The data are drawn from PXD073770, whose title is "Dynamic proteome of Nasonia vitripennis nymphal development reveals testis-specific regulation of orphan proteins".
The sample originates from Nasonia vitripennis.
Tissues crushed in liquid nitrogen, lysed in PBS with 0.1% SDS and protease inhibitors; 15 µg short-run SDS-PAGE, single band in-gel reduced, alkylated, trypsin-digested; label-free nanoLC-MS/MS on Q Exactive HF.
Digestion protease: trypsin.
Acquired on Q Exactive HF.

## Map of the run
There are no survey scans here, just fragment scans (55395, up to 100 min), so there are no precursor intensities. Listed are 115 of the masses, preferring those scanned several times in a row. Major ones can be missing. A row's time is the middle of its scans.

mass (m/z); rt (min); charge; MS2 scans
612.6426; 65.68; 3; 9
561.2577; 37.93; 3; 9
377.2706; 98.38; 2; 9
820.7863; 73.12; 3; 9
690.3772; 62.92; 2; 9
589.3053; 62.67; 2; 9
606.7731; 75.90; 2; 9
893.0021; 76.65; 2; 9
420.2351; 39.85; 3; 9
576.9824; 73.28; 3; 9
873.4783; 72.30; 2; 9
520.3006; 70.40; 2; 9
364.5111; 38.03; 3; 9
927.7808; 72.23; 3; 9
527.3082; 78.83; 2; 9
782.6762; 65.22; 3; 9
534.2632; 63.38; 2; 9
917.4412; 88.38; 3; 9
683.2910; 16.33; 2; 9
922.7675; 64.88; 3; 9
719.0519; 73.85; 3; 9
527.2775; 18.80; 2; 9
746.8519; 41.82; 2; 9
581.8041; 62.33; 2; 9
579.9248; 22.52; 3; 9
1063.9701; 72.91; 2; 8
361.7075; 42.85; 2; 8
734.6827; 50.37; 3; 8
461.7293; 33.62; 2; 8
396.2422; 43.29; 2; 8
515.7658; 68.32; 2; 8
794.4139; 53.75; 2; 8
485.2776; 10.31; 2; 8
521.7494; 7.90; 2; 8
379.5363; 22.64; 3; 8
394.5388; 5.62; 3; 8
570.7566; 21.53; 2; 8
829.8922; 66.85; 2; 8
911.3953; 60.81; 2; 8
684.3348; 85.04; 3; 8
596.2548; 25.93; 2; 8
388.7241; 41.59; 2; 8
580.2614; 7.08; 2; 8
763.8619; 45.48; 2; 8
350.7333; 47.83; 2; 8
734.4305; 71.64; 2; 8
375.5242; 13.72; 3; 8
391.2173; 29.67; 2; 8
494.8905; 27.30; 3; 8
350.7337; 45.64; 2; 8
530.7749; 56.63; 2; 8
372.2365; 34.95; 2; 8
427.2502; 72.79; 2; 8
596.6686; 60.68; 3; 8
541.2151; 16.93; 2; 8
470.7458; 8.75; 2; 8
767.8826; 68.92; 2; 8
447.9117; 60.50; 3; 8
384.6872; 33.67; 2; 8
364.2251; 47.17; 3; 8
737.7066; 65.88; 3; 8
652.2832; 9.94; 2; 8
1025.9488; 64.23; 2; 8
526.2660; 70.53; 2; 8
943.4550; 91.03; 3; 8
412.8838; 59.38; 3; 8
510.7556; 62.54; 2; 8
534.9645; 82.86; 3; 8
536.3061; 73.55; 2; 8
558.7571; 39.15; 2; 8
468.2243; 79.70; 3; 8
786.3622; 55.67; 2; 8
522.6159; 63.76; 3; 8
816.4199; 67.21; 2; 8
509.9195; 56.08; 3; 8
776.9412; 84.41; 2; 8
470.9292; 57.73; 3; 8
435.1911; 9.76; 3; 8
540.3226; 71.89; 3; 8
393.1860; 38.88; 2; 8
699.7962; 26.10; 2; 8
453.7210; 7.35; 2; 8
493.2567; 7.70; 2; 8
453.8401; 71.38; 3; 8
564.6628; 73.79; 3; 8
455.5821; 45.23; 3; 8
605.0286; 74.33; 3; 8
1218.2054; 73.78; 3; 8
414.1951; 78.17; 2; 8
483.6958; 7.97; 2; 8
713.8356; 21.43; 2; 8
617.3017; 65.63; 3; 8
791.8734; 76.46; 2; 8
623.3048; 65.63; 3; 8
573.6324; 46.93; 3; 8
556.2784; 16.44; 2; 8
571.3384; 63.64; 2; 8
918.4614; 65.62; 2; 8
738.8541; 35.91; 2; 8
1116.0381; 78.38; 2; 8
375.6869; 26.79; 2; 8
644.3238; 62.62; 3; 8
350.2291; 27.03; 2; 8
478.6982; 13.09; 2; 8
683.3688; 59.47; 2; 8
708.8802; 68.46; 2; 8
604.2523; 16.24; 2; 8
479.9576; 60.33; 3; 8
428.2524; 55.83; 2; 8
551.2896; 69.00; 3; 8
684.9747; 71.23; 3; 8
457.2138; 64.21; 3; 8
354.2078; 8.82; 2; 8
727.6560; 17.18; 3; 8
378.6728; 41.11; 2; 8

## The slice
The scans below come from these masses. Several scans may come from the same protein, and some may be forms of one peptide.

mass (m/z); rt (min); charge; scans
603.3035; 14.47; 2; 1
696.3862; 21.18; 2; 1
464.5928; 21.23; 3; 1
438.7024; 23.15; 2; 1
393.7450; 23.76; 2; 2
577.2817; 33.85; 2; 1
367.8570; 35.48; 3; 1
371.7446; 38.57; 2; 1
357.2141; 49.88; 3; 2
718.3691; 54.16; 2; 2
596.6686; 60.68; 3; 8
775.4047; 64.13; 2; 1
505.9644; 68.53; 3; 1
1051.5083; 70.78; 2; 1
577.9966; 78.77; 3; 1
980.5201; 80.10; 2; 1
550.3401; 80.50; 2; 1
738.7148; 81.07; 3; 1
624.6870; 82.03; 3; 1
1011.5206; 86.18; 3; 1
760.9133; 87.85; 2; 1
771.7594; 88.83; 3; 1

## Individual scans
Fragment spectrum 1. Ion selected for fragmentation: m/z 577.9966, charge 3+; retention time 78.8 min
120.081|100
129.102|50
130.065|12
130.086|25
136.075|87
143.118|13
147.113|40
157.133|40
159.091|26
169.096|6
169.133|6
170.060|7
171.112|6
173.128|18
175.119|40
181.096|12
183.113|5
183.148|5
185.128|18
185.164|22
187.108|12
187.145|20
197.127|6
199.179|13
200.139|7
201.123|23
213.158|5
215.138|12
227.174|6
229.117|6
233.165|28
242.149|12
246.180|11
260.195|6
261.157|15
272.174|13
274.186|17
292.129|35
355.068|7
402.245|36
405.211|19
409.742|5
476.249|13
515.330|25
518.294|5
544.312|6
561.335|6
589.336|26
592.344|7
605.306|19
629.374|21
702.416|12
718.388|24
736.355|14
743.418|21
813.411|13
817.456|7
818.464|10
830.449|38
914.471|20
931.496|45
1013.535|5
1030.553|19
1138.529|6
Marked peaks: 175.119 = y1; 274.186 = y2; 402.245 = y3; 515.330 = y4; 629.374 = y5; 743.418 = y6; 830.449 = y7; 931.496 = y8; 1030.553 = y9; 185.128 = b2; 476.249 = b4; 589.336 = b5; 702.416 = b6; 813.411 = y7-NH3; 914.471 = y8-NH3; 1013.535 = y9-NH3; 157.133 = a2; 173.128 = internal VT-CO; 183.113 = internal VT-H2O; 185.164 = internal IV-CO; 199.179 = internal LI-CO; 201.123 = internal VT; 213.158 = internal IV; 227.174 = internal LI; 242.149 = internal QL; 292.129 = internal YQ; 405.211 = internal LYQ; 518.294 = internal LYQL; 136.075 = Y immonium
Ranking:
  ALYQLIVTSNNLQVR, 99%

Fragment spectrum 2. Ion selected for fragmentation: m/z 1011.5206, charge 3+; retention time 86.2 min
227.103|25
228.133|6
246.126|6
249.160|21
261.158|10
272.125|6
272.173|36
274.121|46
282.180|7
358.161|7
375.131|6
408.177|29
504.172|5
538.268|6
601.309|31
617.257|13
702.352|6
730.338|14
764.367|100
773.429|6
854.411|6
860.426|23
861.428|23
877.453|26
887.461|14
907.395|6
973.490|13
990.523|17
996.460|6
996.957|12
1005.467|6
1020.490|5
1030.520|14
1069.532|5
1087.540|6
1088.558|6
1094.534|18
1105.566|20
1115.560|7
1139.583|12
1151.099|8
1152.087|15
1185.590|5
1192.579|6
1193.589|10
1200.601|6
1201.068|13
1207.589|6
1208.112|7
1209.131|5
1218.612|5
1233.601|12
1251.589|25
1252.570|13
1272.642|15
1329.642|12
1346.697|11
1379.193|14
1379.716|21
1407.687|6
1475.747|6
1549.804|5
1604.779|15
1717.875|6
Marked peaks: 272.173 = y2; 538.268 = y4; 764.367 = y6; 877.453 = y7; 990.523 = y8; 1105.566 = y9; 1233.601 = y10; 1346.697 = y11; 1475.747 = y12; 1604.779 = y13; 1717.875 = y14; 1094.534 = y18++; 1151.099 = y19++; 1329.642 = y22++; 1379.193 = y23++; 274.121 = b2; 617.257 = b5; 730.338 = b6; 1185.590 = b10; 860.426 = y7-NH3; 973.490 = y8-NH3; 1087.540 = y9-H2O; 1088.558 = y9-NH3; 246.126 = a2; 227.103 = internal PE; 228.133 = internal VQ; 358.161 = internal DEL; 375.131 = internal C[+57.0215]VD; 504.172 = internal C[+57.0215]VDE; 861.428 = y7-NH3 M+1
Ranking:
  IC[+57.0215]VDELIENVQIEELQDIIPEHEPR at M+2, 85%

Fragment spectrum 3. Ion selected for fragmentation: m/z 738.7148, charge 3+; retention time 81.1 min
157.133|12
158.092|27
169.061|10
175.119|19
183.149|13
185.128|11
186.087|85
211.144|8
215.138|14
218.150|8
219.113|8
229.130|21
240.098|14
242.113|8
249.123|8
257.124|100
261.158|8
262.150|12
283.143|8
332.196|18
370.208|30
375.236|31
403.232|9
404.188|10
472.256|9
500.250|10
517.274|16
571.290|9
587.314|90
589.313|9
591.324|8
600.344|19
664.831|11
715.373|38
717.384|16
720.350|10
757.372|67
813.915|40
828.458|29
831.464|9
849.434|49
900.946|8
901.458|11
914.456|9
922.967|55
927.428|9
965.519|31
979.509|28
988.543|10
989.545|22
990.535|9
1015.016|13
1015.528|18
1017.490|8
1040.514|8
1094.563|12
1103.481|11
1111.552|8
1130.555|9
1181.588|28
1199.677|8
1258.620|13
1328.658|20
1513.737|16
Marked peaks: 175.119 = y1; 262.150 = y2; 375.236 = y3; 587.314 = y5; 715.373 = y6; 828.458 = y7; 965.519 = y8; 1094.563 = y9; 1181.588 = y10; 1328.658 = y11; 664.831 = y11++; 1513.737 = y13; 757.372 = y13++; 813.915 = y14++; 849.434 = y15++; 922.967 = y16++; 979.509 = y17++; 186.087 = b2; 257.124 = b3; 370.208 = b4; 517.274 = b5; 472.256 = y4-H2O; 720.350 = y12-NH3++; 914.456 = y16-NH3++; 169.061 = b2-NH3; 240.098 = b3-NH3; 500.250 = b5-NH3; 571.290 = b6-NH3; 1015.528 = b10-H2O; 158.092 = a2; 229.130 = a3; 157.133 = internal AL-CO; 185.128 = internal AL; 219.113 = internal FA; 261.158 = internal LF; 332.196 = internal ALF; 403.232 = internal AALF
Ranking:
  NAALFALGQFSEHLQPDISR, 99%

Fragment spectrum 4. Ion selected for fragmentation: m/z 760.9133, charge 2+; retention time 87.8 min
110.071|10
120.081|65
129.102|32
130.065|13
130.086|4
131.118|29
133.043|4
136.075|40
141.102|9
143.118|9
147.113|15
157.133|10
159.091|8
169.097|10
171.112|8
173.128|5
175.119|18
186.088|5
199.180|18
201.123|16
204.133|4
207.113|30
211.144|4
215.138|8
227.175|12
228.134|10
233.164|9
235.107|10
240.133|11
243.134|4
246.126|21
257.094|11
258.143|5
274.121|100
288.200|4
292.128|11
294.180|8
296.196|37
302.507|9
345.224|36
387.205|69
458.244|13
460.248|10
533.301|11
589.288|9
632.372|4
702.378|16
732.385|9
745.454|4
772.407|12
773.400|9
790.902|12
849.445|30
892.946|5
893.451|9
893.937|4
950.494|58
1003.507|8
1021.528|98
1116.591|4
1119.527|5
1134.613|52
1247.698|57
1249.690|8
Marked peaks: 175.119 = y1; 288.200 = y2; 345.224 = y3; 460.248 = y4; 589.288 = y5; 702.378 = y6; 849.445 = y7; 950.494 = y8; 1021.528 = y9; 1134.613 = y10; 1247.698 = y11; 274.121 = b2; 387.205 = b3; 246.126 = a2; 143.118 = internal GL-CO; 171.112 = internal GL; 199.180 = internal LI-CO; 215.138 = internal LE-CO; 227.175 = internal LI; 243.134 = internal LE; 458.244 = internal C[+57.0215]LIA; 120.081 = F immonium; 133.043 = C(cam) immonium
Ranking:
  LC[+57.0215]LIATFLEDGLR, 99%

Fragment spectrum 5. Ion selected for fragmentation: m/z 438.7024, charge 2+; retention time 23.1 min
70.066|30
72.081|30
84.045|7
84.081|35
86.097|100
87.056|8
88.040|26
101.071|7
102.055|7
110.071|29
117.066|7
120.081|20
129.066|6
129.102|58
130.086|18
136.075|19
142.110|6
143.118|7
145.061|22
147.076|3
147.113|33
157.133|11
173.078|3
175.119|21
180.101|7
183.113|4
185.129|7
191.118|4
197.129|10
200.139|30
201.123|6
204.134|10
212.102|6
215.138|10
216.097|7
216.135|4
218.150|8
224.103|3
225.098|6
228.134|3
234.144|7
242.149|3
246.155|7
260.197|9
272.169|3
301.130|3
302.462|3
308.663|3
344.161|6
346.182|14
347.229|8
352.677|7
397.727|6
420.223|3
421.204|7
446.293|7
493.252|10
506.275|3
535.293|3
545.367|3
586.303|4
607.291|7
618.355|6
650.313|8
Marked peaks: no ion series assigned
Ranking: none found

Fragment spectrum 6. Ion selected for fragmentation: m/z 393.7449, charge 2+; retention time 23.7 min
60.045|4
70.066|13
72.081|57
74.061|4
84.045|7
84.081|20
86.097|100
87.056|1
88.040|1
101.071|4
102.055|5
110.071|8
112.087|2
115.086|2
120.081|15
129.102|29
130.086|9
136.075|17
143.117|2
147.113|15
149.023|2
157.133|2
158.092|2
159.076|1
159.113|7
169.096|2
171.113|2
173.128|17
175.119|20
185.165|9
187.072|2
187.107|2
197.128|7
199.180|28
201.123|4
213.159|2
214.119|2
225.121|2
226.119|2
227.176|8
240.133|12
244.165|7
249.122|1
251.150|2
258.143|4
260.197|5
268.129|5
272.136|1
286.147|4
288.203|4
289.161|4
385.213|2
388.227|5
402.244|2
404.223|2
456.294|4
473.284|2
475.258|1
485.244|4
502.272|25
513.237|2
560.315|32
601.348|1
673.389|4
Marked peaks: 175.119 = y1; 289.161 = y2; 402.244 = y3; 473.284 = y4; 560.315 = y5; 227.176 = b2; 158.092 = y1-NH3; 272.136 = y2-NH3; 199.180 = a2; 60.045 = S immonium; 86.097 = L/I immonium; 87.056 = N immonium; 112.087 = R-NH3 immonium
Ranking:
  LLSALNR, 55%
  ILSAVQR, 40%

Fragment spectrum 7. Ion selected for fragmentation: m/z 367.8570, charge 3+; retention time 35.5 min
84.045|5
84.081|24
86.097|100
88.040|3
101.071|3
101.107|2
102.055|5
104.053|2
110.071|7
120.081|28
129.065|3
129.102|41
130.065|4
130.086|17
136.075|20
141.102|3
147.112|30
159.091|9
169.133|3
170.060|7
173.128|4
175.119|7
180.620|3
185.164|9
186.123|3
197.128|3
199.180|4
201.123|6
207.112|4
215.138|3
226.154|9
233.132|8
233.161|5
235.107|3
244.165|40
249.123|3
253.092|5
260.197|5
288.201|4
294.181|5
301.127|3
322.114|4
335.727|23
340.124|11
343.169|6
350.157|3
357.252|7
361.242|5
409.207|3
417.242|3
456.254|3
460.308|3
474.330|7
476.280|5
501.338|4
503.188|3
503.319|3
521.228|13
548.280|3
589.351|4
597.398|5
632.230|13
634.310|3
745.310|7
Marked peaks: 147.112 = y1; 244.165 = y2; 357.252 = y3; 340.124 = b3; 503.188 = b4; 632.230 = b5; 745.310 = b6; 129.102 = y1-H2O; 130.086 = y1-NH3; 226.154 = y2-H2O; 322.114 = b3-H2O; 253.092 = internal DH; 301.127 = internal HY; 84.045 = E-H2O immonium; 84.081 = K-NH3 immonium; 86.097 = L/I immonium; 88.040 = D immonium; 101.107 = K immonium; 102.055 = E immonium; 110.071 = H immonium; 136.075 = Y immonium
Ranking:
  SDHYELLPK, 99%

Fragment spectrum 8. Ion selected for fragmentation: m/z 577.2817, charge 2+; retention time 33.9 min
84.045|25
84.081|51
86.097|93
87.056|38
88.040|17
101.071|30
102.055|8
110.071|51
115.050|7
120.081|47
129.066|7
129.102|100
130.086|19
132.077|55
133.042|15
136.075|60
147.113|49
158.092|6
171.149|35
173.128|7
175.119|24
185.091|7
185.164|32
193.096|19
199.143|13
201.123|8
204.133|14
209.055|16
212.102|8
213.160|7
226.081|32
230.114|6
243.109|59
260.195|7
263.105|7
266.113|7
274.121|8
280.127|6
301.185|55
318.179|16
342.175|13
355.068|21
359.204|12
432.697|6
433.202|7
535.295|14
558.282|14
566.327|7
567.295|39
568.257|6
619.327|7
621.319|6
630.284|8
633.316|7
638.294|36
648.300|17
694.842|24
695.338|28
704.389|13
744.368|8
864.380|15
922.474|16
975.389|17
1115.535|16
Marked peaks: no ion series assigned
Ranking: unknown

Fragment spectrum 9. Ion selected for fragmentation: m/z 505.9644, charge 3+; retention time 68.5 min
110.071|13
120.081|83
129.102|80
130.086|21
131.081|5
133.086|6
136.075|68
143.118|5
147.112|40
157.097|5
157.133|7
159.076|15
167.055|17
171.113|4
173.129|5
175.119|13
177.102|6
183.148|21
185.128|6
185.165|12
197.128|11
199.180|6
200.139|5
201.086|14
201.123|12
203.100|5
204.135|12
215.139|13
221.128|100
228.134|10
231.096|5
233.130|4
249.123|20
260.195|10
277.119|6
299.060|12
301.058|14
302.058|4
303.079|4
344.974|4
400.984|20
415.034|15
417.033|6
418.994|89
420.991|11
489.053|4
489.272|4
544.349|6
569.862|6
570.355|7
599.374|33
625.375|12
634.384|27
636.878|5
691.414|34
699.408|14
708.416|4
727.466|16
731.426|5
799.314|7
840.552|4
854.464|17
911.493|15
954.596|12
Marked peaks: 147.112 = y1; 260.195 = y2; 599.374 = y5; 727.466 = y6; 840.552 = y7; 954.596 = y8; 569.862 = y10++; 634.384 = y11++; 249.123 = b2; 129.102 = y1-H2O; 130.086 = y1-NH3; 625.375 = y11-H2O++; 699.408 = y12-NH3++; 221.128 = a2; 120.081 = F immonium
Ranking:
  TFEALNLKPELLK, 99%

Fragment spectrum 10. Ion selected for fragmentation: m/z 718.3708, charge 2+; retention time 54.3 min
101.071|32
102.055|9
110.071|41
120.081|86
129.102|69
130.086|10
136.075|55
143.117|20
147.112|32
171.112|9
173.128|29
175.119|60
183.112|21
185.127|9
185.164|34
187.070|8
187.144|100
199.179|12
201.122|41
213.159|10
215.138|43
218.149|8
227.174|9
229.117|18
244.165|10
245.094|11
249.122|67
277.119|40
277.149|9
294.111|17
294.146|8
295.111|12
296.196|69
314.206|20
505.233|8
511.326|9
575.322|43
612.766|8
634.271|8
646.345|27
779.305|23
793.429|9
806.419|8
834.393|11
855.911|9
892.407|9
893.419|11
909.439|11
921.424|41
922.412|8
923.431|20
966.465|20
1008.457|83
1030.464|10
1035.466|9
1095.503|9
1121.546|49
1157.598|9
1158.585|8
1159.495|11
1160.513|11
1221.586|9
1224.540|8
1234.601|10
Marked peaks: 175.119 = y1; 505.233 = y4; 634.271 = y5; 834.393 = y7; 921.424 = y8; 1008.457 = y9; 1121.546 = y10; 201.122 = b2; 314.206 = b3; 183.112 = b2-H2O; 296.196 = b3-H2O; 173.128 = a2; 101.071 = Q immonium; 102.055 = E immonium
Ranking:
  VTLLSSSLEQSDR at M+1, 90%

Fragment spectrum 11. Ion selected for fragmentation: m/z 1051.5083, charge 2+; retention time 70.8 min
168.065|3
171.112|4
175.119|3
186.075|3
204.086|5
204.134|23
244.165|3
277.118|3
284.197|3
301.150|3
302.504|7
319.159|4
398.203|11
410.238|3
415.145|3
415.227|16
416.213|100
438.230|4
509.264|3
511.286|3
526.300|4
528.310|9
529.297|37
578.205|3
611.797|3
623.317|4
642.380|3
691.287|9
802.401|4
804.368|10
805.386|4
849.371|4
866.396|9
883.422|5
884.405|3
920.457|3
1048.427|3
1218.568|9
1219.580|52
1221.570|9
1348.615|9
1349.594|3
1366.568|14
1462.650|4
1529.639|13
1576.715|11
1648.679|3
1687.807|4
Marked peaks: no ion series assigned
Ranking: no peptide assigned

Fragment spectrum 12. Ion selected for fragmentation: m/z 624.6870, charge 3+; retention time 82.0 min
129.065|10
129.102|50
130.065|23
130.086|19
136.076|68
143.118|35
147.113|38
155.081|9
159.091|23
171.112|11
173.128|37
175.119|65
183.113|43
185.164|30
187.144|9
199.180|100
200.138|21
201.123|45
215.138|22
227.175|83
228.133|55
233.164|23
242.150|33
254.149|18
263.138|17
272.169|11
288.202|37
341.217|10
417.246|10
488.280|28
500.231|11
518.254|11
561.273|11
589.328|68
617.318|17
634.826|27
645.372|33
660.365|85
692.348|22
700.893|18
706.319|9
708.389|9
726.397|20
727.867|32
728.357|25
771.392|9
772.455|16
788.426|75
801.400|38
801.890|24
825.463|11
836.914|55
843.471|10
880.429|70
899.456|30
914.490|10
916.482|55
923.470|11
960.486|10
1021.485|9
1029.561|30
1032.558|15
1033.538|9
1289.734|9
Marked peaks: 175.119 = y1; 288.202 = y2; 417.246 = y3; 488.280 = y4; 589.328 = y5; 660.365 = y6; 788.426 = y7; 916.482 = y8; 1029.561 = y9; 227.175 = b2; 843.471 = b8; 771.392 = y7-NH3; 899.456 = y8-NH3; 726.397 = b7-H2O; 825.463 = b8-H2O; 199.180 = a2; 341.217 = internal VIQ
Ranking:
  LLVTDTTVIQQATAELR, 99%

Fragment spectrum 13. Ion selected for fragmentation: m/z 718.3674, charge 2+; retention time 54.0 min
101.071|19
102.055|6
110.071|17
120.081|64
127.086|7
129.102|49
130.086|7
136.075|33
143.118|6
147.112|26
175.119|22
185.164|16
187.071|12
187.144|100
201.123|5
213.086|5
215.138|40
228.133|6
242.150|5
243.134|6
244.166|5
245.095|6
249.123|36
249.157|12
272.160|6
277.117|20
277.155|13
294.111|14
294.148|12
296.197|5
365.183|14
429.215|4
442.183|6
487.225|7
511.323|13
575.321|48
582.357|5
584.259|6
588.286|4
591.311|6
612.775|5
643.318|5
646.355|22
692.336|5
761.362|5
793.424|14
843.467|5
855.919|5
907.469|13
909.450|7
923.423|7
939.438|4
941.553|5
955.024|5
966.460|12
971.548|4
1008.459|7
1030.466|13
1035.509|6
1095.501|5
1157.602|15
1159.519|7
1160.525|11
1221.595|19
Marked peaks: 147.112 = y1; 294.148 = y2; 365.183 = y3; 575.321 = y5; 646.355 = y6; 793.424 = y7; 907.469 = y8; 1221.595 = y11; 215.138 = b2; 272.160 = b3; 129.102 = y1-H2O; 130.086 = y1-NH3; 277.117 = y2-NH3; 511.323 = y5-CH4SO; 582.357 = y6-CH4SO; 843.467 = y8-CH4SO; 187.144 = a2; 244.166 = a3; 187.071 = internal GE; 429.215 = internal PLAM[+15.9949]; 101.071 = Q immonium; 102.055 = E immonium; 120.081 = F immonium
Ranking:
  TIGEQNFAPLAM[+15.9949]K, 99%

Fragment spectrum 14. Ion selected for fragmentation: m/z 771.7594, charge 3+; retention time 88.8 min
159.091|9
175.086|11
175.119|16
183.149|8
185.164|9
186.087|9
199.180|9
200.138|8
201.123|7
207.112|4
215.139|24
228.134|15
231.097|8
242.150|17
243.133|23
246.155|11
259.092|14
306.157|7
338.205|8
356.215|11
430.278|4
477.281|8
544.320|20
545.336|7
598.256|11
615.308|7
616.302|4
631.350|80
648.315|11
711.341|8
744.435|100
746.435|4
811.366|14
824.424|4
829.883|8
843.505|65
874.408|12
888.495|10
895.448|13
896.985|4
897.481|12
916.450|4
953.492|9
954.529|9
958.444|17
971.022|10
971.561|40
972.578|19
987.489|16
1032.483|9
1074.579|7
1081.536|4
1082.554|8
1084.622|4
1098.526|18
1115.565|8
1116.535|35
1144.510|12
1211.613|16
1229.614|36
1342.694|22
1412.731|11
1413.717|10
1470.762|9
Marked peaks: 175.119 = y1; 246.155 = y2; 430.278 = y4; 544.320 = y5; 631.350 = y6; 744.435 = y7; 843.505 = y8; 971.561 = y9; 243.133 = b2; 356.215 = b3; 916.450 = b7; 987.489 = b8; 1116.535 = b9; 1229.614 = b10; 615.308 = b10++; 1342.694 = b11; 1470.762 = b12; 954.529 = y9-NH3; 477.281 = y9-H2O++; 971.022 = y17-NH3++; 338.205 = b3-H2O; 1098.526 = b9-H2O; 1211.613 = b10-H2O; 215.139 = a2; 186.087 = internal NA; 200.138 = internal QV-CO; 201.123 = internal LS; 228.134 = internal QV; 242.150 = internal LQ; 598.256 = internal PHYAE; 711.341 = internal PHYAEI
Ranking:
  ELIYPHYAEILQVLSNAIAR, 99%

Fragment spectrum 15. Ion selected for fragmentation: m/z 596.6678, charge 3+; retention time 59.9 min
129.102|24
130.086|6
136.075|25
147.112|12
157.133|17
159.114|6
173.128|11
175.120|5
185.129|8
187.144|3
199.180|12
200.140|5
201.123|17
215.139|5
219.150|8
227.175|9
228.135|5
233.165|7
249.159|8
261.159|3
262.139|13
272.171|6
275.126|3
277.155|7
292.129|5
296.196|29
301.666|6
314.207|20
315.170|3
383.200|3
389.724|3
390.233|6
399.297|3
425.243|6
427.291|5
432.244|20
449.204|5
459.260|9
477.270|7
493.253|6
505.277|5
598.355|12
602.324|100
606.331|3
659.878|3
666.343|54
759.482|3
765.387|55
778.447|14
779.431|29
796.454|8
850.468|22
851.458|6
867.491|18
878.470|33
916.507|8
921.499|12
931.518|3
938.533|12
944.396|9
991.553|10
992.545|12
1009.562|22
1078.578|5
Marked peaks: no ion series assigned
Ranking: unassigned
Part of the spectrum fits: LSILYPATTGR, 2+, precursor 596.34. Ions: 175.120 = y1; 201.123 = b2; 314.207 = b3; 427.291 = b4; 505.277 = y5; 602.324 = y6; 765.387 = y7; 878.470 = y8; 991.553 = y9

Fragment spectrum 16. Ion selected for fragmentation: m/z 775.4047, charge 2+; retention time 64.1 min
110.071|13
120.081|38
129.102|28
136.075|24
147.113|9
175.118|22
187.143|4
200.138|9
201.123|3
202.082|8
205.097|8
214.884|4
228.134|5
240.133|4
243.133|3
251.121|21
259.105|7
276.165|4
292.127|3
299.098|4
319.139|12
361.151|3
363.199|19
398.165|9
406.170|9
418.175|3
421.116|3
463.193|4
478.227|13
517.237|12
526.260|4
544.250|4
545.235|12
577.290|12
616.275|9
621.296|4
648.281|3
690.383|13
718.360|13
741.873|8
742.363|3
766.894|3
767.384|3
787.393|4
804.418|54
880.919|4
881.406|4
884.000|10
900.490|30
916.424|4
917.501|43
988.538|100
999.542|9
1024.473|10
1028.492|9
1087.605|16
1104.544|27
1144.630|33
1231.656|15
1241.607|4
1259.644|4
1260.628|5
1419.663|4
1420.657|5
Marked peaks: 175.118 = y1; 276.165 = y2; 363.199 = y3; 478.227 = y4; 577.290 = y5; 690.383 = y6; 804.418 = y7; 917.501 = y8; 988.538 = y9; 1087.605 = y10; 1144.630 = y11; 1231.656 = y12; 205.097 = b2; 319.139 = b3; 406.170 = b4; 463.193 = b5; 787.393 = y7-NH3; 544.250 = b6-H2O; 545.235 = b6-NH3; 616.275 = b7-NH3; 766.894 = precursor-NH3++; 200.138 = internal IN-CO; 202.082 = internal NS; 228.134 = internal IN; 259.105 = internal GNS; 120.081 = F immonium
Ranking:
  FGNSGVAINLVDSTR, 99%

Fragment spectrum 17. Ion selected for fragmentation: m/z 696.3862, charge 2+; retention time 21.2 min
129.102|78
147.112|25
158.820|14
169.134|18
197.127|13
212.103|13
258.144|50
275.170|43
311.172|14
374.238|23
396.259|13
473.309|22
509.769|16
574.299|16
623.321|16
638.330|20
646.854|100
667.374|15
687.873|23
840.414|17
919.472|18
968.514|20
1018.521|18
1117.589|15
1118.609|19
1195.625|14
Marked peaks: 147.112 = y1; 275.170 = y2; 374.238 = y3; 473.309 = y4; 840.414 = y7; 968.514 = y8; 1195.625 = y10; 646.854 = y11++; 197.127 = b2; 311.172 = b3; 667.374 = b6; 919.472 = b8; 1018.521 = b9; 509.769 = b9++; 1117.589 = b10; 623.321 = b11++; 129.102 = y1-H2O; 258.144 = y2-NH3; 638.330 = y11-NH3++; 169.134 = a2; 687.873 = precursor-NH3++; 212.103 = internal PN
Ranking:
  VPNLKDHDVVQK, 99%

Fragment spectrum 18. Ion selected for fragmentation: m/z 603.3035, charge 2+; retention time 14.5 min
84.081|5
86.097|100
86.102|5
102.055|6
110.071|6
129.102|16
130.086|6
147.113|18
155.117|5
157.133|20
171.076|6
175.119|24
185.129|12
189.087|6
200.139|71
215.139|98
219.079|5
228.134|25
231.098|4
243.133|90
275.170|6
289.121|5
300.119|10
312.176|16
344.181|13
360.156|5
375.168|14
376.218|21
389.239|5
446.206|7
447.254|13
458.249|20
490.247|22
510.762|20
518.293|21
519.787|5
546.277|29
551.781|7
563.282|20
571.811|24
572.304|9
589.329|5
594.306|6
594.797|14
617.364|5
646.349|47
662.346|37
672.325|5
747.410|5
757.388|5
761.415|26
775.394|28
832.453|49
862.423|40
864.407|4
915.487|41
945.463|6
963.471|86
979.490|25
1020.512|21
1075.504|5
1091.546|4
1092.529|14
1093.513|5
Marked peaks: 147.113 = y1; 275.170 = y2; 376.218 = y3; 447.254 = y4; 518.293 = y5; 589.329 = y6; 646.349 = y7; 775.394 = y8; 862.423 = y9; 963.471 = y10; 243.133 = b2; 344.181 = b3; 129.102 = y1-H2O; 130.086 = y1-NH3; 572.304 = y6-NH3; 757.388 = y8-H2O; 945.463 = y10-H2O; 215.139 = a2; 171.076 = internal TS-H2O; 189.087 = internal TS; 231.098 = internal ET; 84.081 = K-NH3 immonium; 86.097 = L/I immonium; 102.055 = E immonium
Ranking:
  IETSEGAAATQK, 99%

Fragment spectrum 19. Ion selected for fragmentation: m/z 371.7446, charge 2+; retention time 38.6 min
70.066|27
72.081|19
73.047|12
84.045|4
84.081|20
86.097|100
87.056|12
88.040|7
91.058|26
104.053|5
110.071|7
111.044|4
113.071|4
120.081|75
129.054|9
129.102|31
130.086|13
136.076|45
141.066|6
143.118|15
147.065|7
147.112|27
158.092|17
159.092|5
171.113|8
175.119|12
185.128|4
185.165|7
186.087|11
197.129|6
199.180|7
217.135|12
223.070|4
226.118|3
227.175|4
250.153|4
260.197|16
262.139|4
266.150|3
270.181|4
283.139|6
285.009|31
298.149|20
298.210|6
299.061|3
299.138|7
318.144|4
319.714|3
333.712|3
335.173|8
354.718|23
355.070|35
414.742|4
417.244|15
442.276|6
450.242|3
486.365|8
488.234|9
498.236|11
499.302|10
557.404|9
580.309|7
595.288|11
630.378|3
Marked peaks: 147.112 = y1; 260.197 = y2; 486.365 = y4; 557.404 = y5; 186.087 = b2; 129.102 = y1-H2O; 130.086 = y1-NH3; 87.056 = a1; 158.092 = a2; 298.210 = internal ALL; 84.081 = K-NH3 immonium; 86.097 = L/I immonium
Ranking:
  NAALLLK, 98%

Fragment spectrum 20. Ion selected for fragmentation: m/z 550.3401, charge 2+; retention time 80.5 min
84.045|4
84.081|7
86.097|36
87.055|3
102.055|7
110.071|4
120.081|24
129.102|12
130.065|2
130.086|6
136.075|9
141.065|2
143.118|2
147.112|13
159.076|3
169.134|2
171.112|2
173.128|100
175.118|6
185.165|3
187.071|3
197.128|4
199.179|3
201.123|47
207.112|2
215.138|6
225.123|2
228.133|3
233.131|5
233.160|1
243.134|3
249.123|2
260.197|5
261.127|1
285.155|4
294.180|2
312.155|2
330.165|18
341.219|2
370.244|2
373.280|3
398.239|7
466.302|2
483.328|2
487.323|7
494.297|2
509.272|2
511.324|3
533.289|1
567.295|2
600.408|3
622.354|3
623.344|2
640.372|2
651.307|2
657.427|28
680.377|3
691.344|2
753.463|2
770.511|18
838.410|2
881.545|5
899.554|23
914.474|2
Marked peaks: 147.112 = y1; 260.197 = y2; 373.280 = y3; 487.323 = y4; 600.408 = y5; 657.427 = y6; 770.511 = y7; 899.554 = y8; 201.123 = b2; 330.165 = b3; 129.102 = y1-H2O; 130.086 = y1-NH3; 881.545 = y8-H2O; 312.155 = b3-H2O; 173.128 = a2; 143.118 = internal LG-CO; 171.112 = internal LG; 215.138 = internal LE-CO; 225.123 = internal LE-H2O; 228.133 = internal LN; 243.134 = internal LE; 285.155 = internal GLN; 341.219 = internal LNL; 398.239 = internal LGLN; 84.045 = E-H2O immonium; 84.081 = K-NH3 immonium; 86.097 = L/I immonium; 87.055 = N immonium; 102.055 = E immonium
Ranking:
  SLELGLNLLK, 99%

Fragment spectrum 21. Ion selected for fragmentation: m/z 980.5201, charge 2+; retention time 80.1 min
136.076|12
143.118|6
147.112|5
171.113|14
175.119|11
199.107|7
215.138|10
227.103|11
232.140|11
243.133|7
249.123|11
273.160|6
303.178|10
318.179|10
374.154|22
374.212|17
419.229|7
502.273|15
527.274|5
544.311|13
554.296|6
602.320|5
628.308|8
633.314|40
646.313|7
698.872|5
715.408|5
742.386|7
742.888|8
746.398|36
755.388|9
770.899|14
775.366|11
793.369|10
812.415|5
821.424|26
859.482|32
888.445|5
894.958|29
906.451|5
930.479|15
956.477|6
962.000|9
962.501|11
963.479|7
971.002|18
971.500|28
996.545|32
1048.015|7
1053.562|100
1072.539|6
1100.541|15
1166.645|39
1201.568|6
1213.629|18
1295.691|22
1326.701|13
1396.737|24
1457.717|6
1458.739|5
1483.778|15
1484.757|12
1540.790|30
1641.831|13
Marked peaks: no ion series assigned
Ranking: no confident match

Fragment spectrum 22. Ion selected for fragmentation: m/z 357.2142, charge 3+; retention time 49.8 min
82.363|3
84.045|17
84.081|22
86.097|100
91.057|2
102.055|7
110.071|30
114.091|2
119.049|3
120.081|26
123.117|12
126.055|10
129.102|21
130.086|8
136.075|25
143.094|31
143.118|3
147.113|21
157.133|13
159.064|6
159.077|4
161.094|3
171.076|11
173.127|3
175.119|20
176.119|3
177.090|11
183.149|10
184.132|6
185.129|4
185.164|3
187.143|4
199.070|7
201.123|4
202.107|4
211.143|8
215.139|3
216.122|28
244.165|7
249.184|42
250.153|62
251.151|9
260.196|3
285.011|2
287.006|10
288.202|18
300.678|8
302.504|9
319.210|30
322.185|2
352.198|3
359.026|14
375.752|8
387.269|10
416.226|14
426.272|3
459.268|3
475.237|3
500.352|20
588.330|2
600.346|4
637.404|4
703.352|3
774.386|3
Marked peaks: no ion series assigned
Ranking: no confident match

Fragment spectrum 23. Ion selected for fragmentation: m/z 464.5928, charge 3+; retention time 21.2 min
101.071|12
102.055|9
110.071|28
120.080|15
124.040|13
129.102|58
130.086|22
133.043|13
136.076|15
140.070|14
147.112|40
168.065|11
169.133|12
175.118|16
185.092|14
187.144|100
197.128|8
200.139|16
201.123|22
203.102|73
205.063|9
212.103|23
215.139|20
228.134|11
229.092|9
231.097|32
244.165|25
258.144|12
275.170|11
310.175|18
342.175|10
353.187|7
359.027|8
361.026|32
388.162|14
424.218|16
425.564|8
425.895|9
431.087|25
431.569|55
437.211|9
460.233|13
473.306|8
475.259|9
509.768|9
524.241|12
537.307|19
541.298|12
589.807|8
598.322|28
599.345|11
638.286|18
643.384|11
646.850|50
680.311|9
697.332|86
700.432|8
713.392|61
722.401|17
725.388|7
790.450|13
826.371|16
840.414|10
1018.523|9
The same neutral mass as scan 17, at another charge and at about the same time. The peaks in common include that scan's b2, b9, b9++, y1, y2, y4, y7 and y11++.
Marked peaks: 147.112 = y1; 275.170 = y2; 473.306 = y4; 725.388 = y6; 840.414 = y7; 541.298 = y9++; 598.322 = y10++; 646.850 = y11++; 431.569 = y11+++; 197.128 = b2; 460.233 = b8++; 1018.523 = b9; 509.768 = b9++; 129.102 = y1-H2O; 130.086 = y1-NH3; 258.144 = y2-NH3; 589.807 = y10-NH3++; 169.133 = a2; 101.071 = Q immonium; 110.071 = H immonium
Ranking:
  VPNLKDHDVVQK, 99%

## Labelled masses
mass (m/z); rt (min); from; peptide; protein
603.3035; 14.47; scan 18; IETSEGAAATQK; Importin N-terminal domain-containing protein (A0A7M7G6M4)
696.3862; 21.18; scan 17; VPNLKDHDVVQK; Uncharacterized protein (A0A7M7QHP9)
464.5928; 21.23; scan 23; VPNLKDHDVVQK; Uncharacterized protein (A0A7M7QHP9)
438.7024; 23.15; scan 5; unlabelled; -
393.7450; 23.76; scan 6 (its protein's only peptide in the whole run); LLSALNR (uncertain); Mitochondria-eating protein (A0A7M7IRW9), if the peptide is right (rests on one peptide)
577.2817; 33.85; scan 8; unlabelled; -
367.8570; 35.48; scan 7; SDHYELLPK; Uncharacterized protein (A0A7M7G1C4)
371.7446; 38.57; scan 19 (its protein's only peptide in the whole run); NAALLLK; ADF-H domain-containing protein (A0A7M7Q117) (rests on one peptide)
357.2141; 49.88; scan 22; unlabelled; -
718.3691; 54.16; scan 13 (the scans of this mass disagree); TIGEQNFAPLAM[+15.9949]K; Importin N-terminal domain-containing protein (A0A7M7G6M4)
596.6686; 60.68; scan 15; unlabelled; -
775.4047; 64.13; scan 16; FGNSGVAINLVDSTR; RNA helicase (A0A7M7H5A1)
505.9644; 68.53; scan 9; TFEALNLKPELLK; RNA helicase (A0A7M7H5A1)
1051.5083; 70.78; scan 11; unlabelled; -
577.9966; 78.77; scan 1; ALYQLIVTSNNLQVR; Importin N-terminal domain-containing protein (A0A7M7G6M4)
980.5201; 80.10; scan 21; unlabelled; -
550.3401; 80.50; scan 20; SLELGLNLLK; Importin N-terminal domain-containing protein (A0A7M7G6M4)
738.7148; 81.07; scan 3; NAALFALGQFSEHLQPDISR; Importin N-terminal domain-containing protein (A0A7M7G6M4)
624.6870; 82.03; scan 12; LLVTDTTVIQQATAELR; Importin N-terminal domain-containing protein (A0A7M7G6M4)
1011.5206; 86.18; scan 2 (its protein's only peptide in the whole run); IC[+57.0215]VDELIENVQIEELQDIIPEHEPR at M+2; ADF-H domain-containing protein (A0A7M7Q117) (rests on one peptide)
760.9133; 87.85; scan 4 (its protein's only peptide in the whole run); LC[+57.0215]LIATFLEDGLR; Surfeit locus protein 4 homolog (A0A7M6W5M7) (rests on one peptide)
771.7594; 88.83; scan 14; ELIYPHYAEILQVLSNAIAR; Importin N-terminal domain-containing protein (A0A7M7G6M4)

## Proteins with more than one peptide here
- Scans 1, 3, 12, 13, 14, 18 and 20: 7 peptides of Importin N-terminal domain-containing protein (100121570, A0A7M7G6M4). These scans cover residues 8-24, 35-49, 405-424, 556-578, 737-748 and 935-954 of its 1082 residues.
- Scans 2 and 19: 2 peptides of ADF-H domain-containing protein (A0A7M7Q117). These scans cover residues 28-34 and 42-66 of its 139 residues.
- Scans 9 and 16: 2 peptides of RNA helicase (100113886, A0A7M7H5A1). These scans cover residues 102-114 and 442-456 of its 488 residues.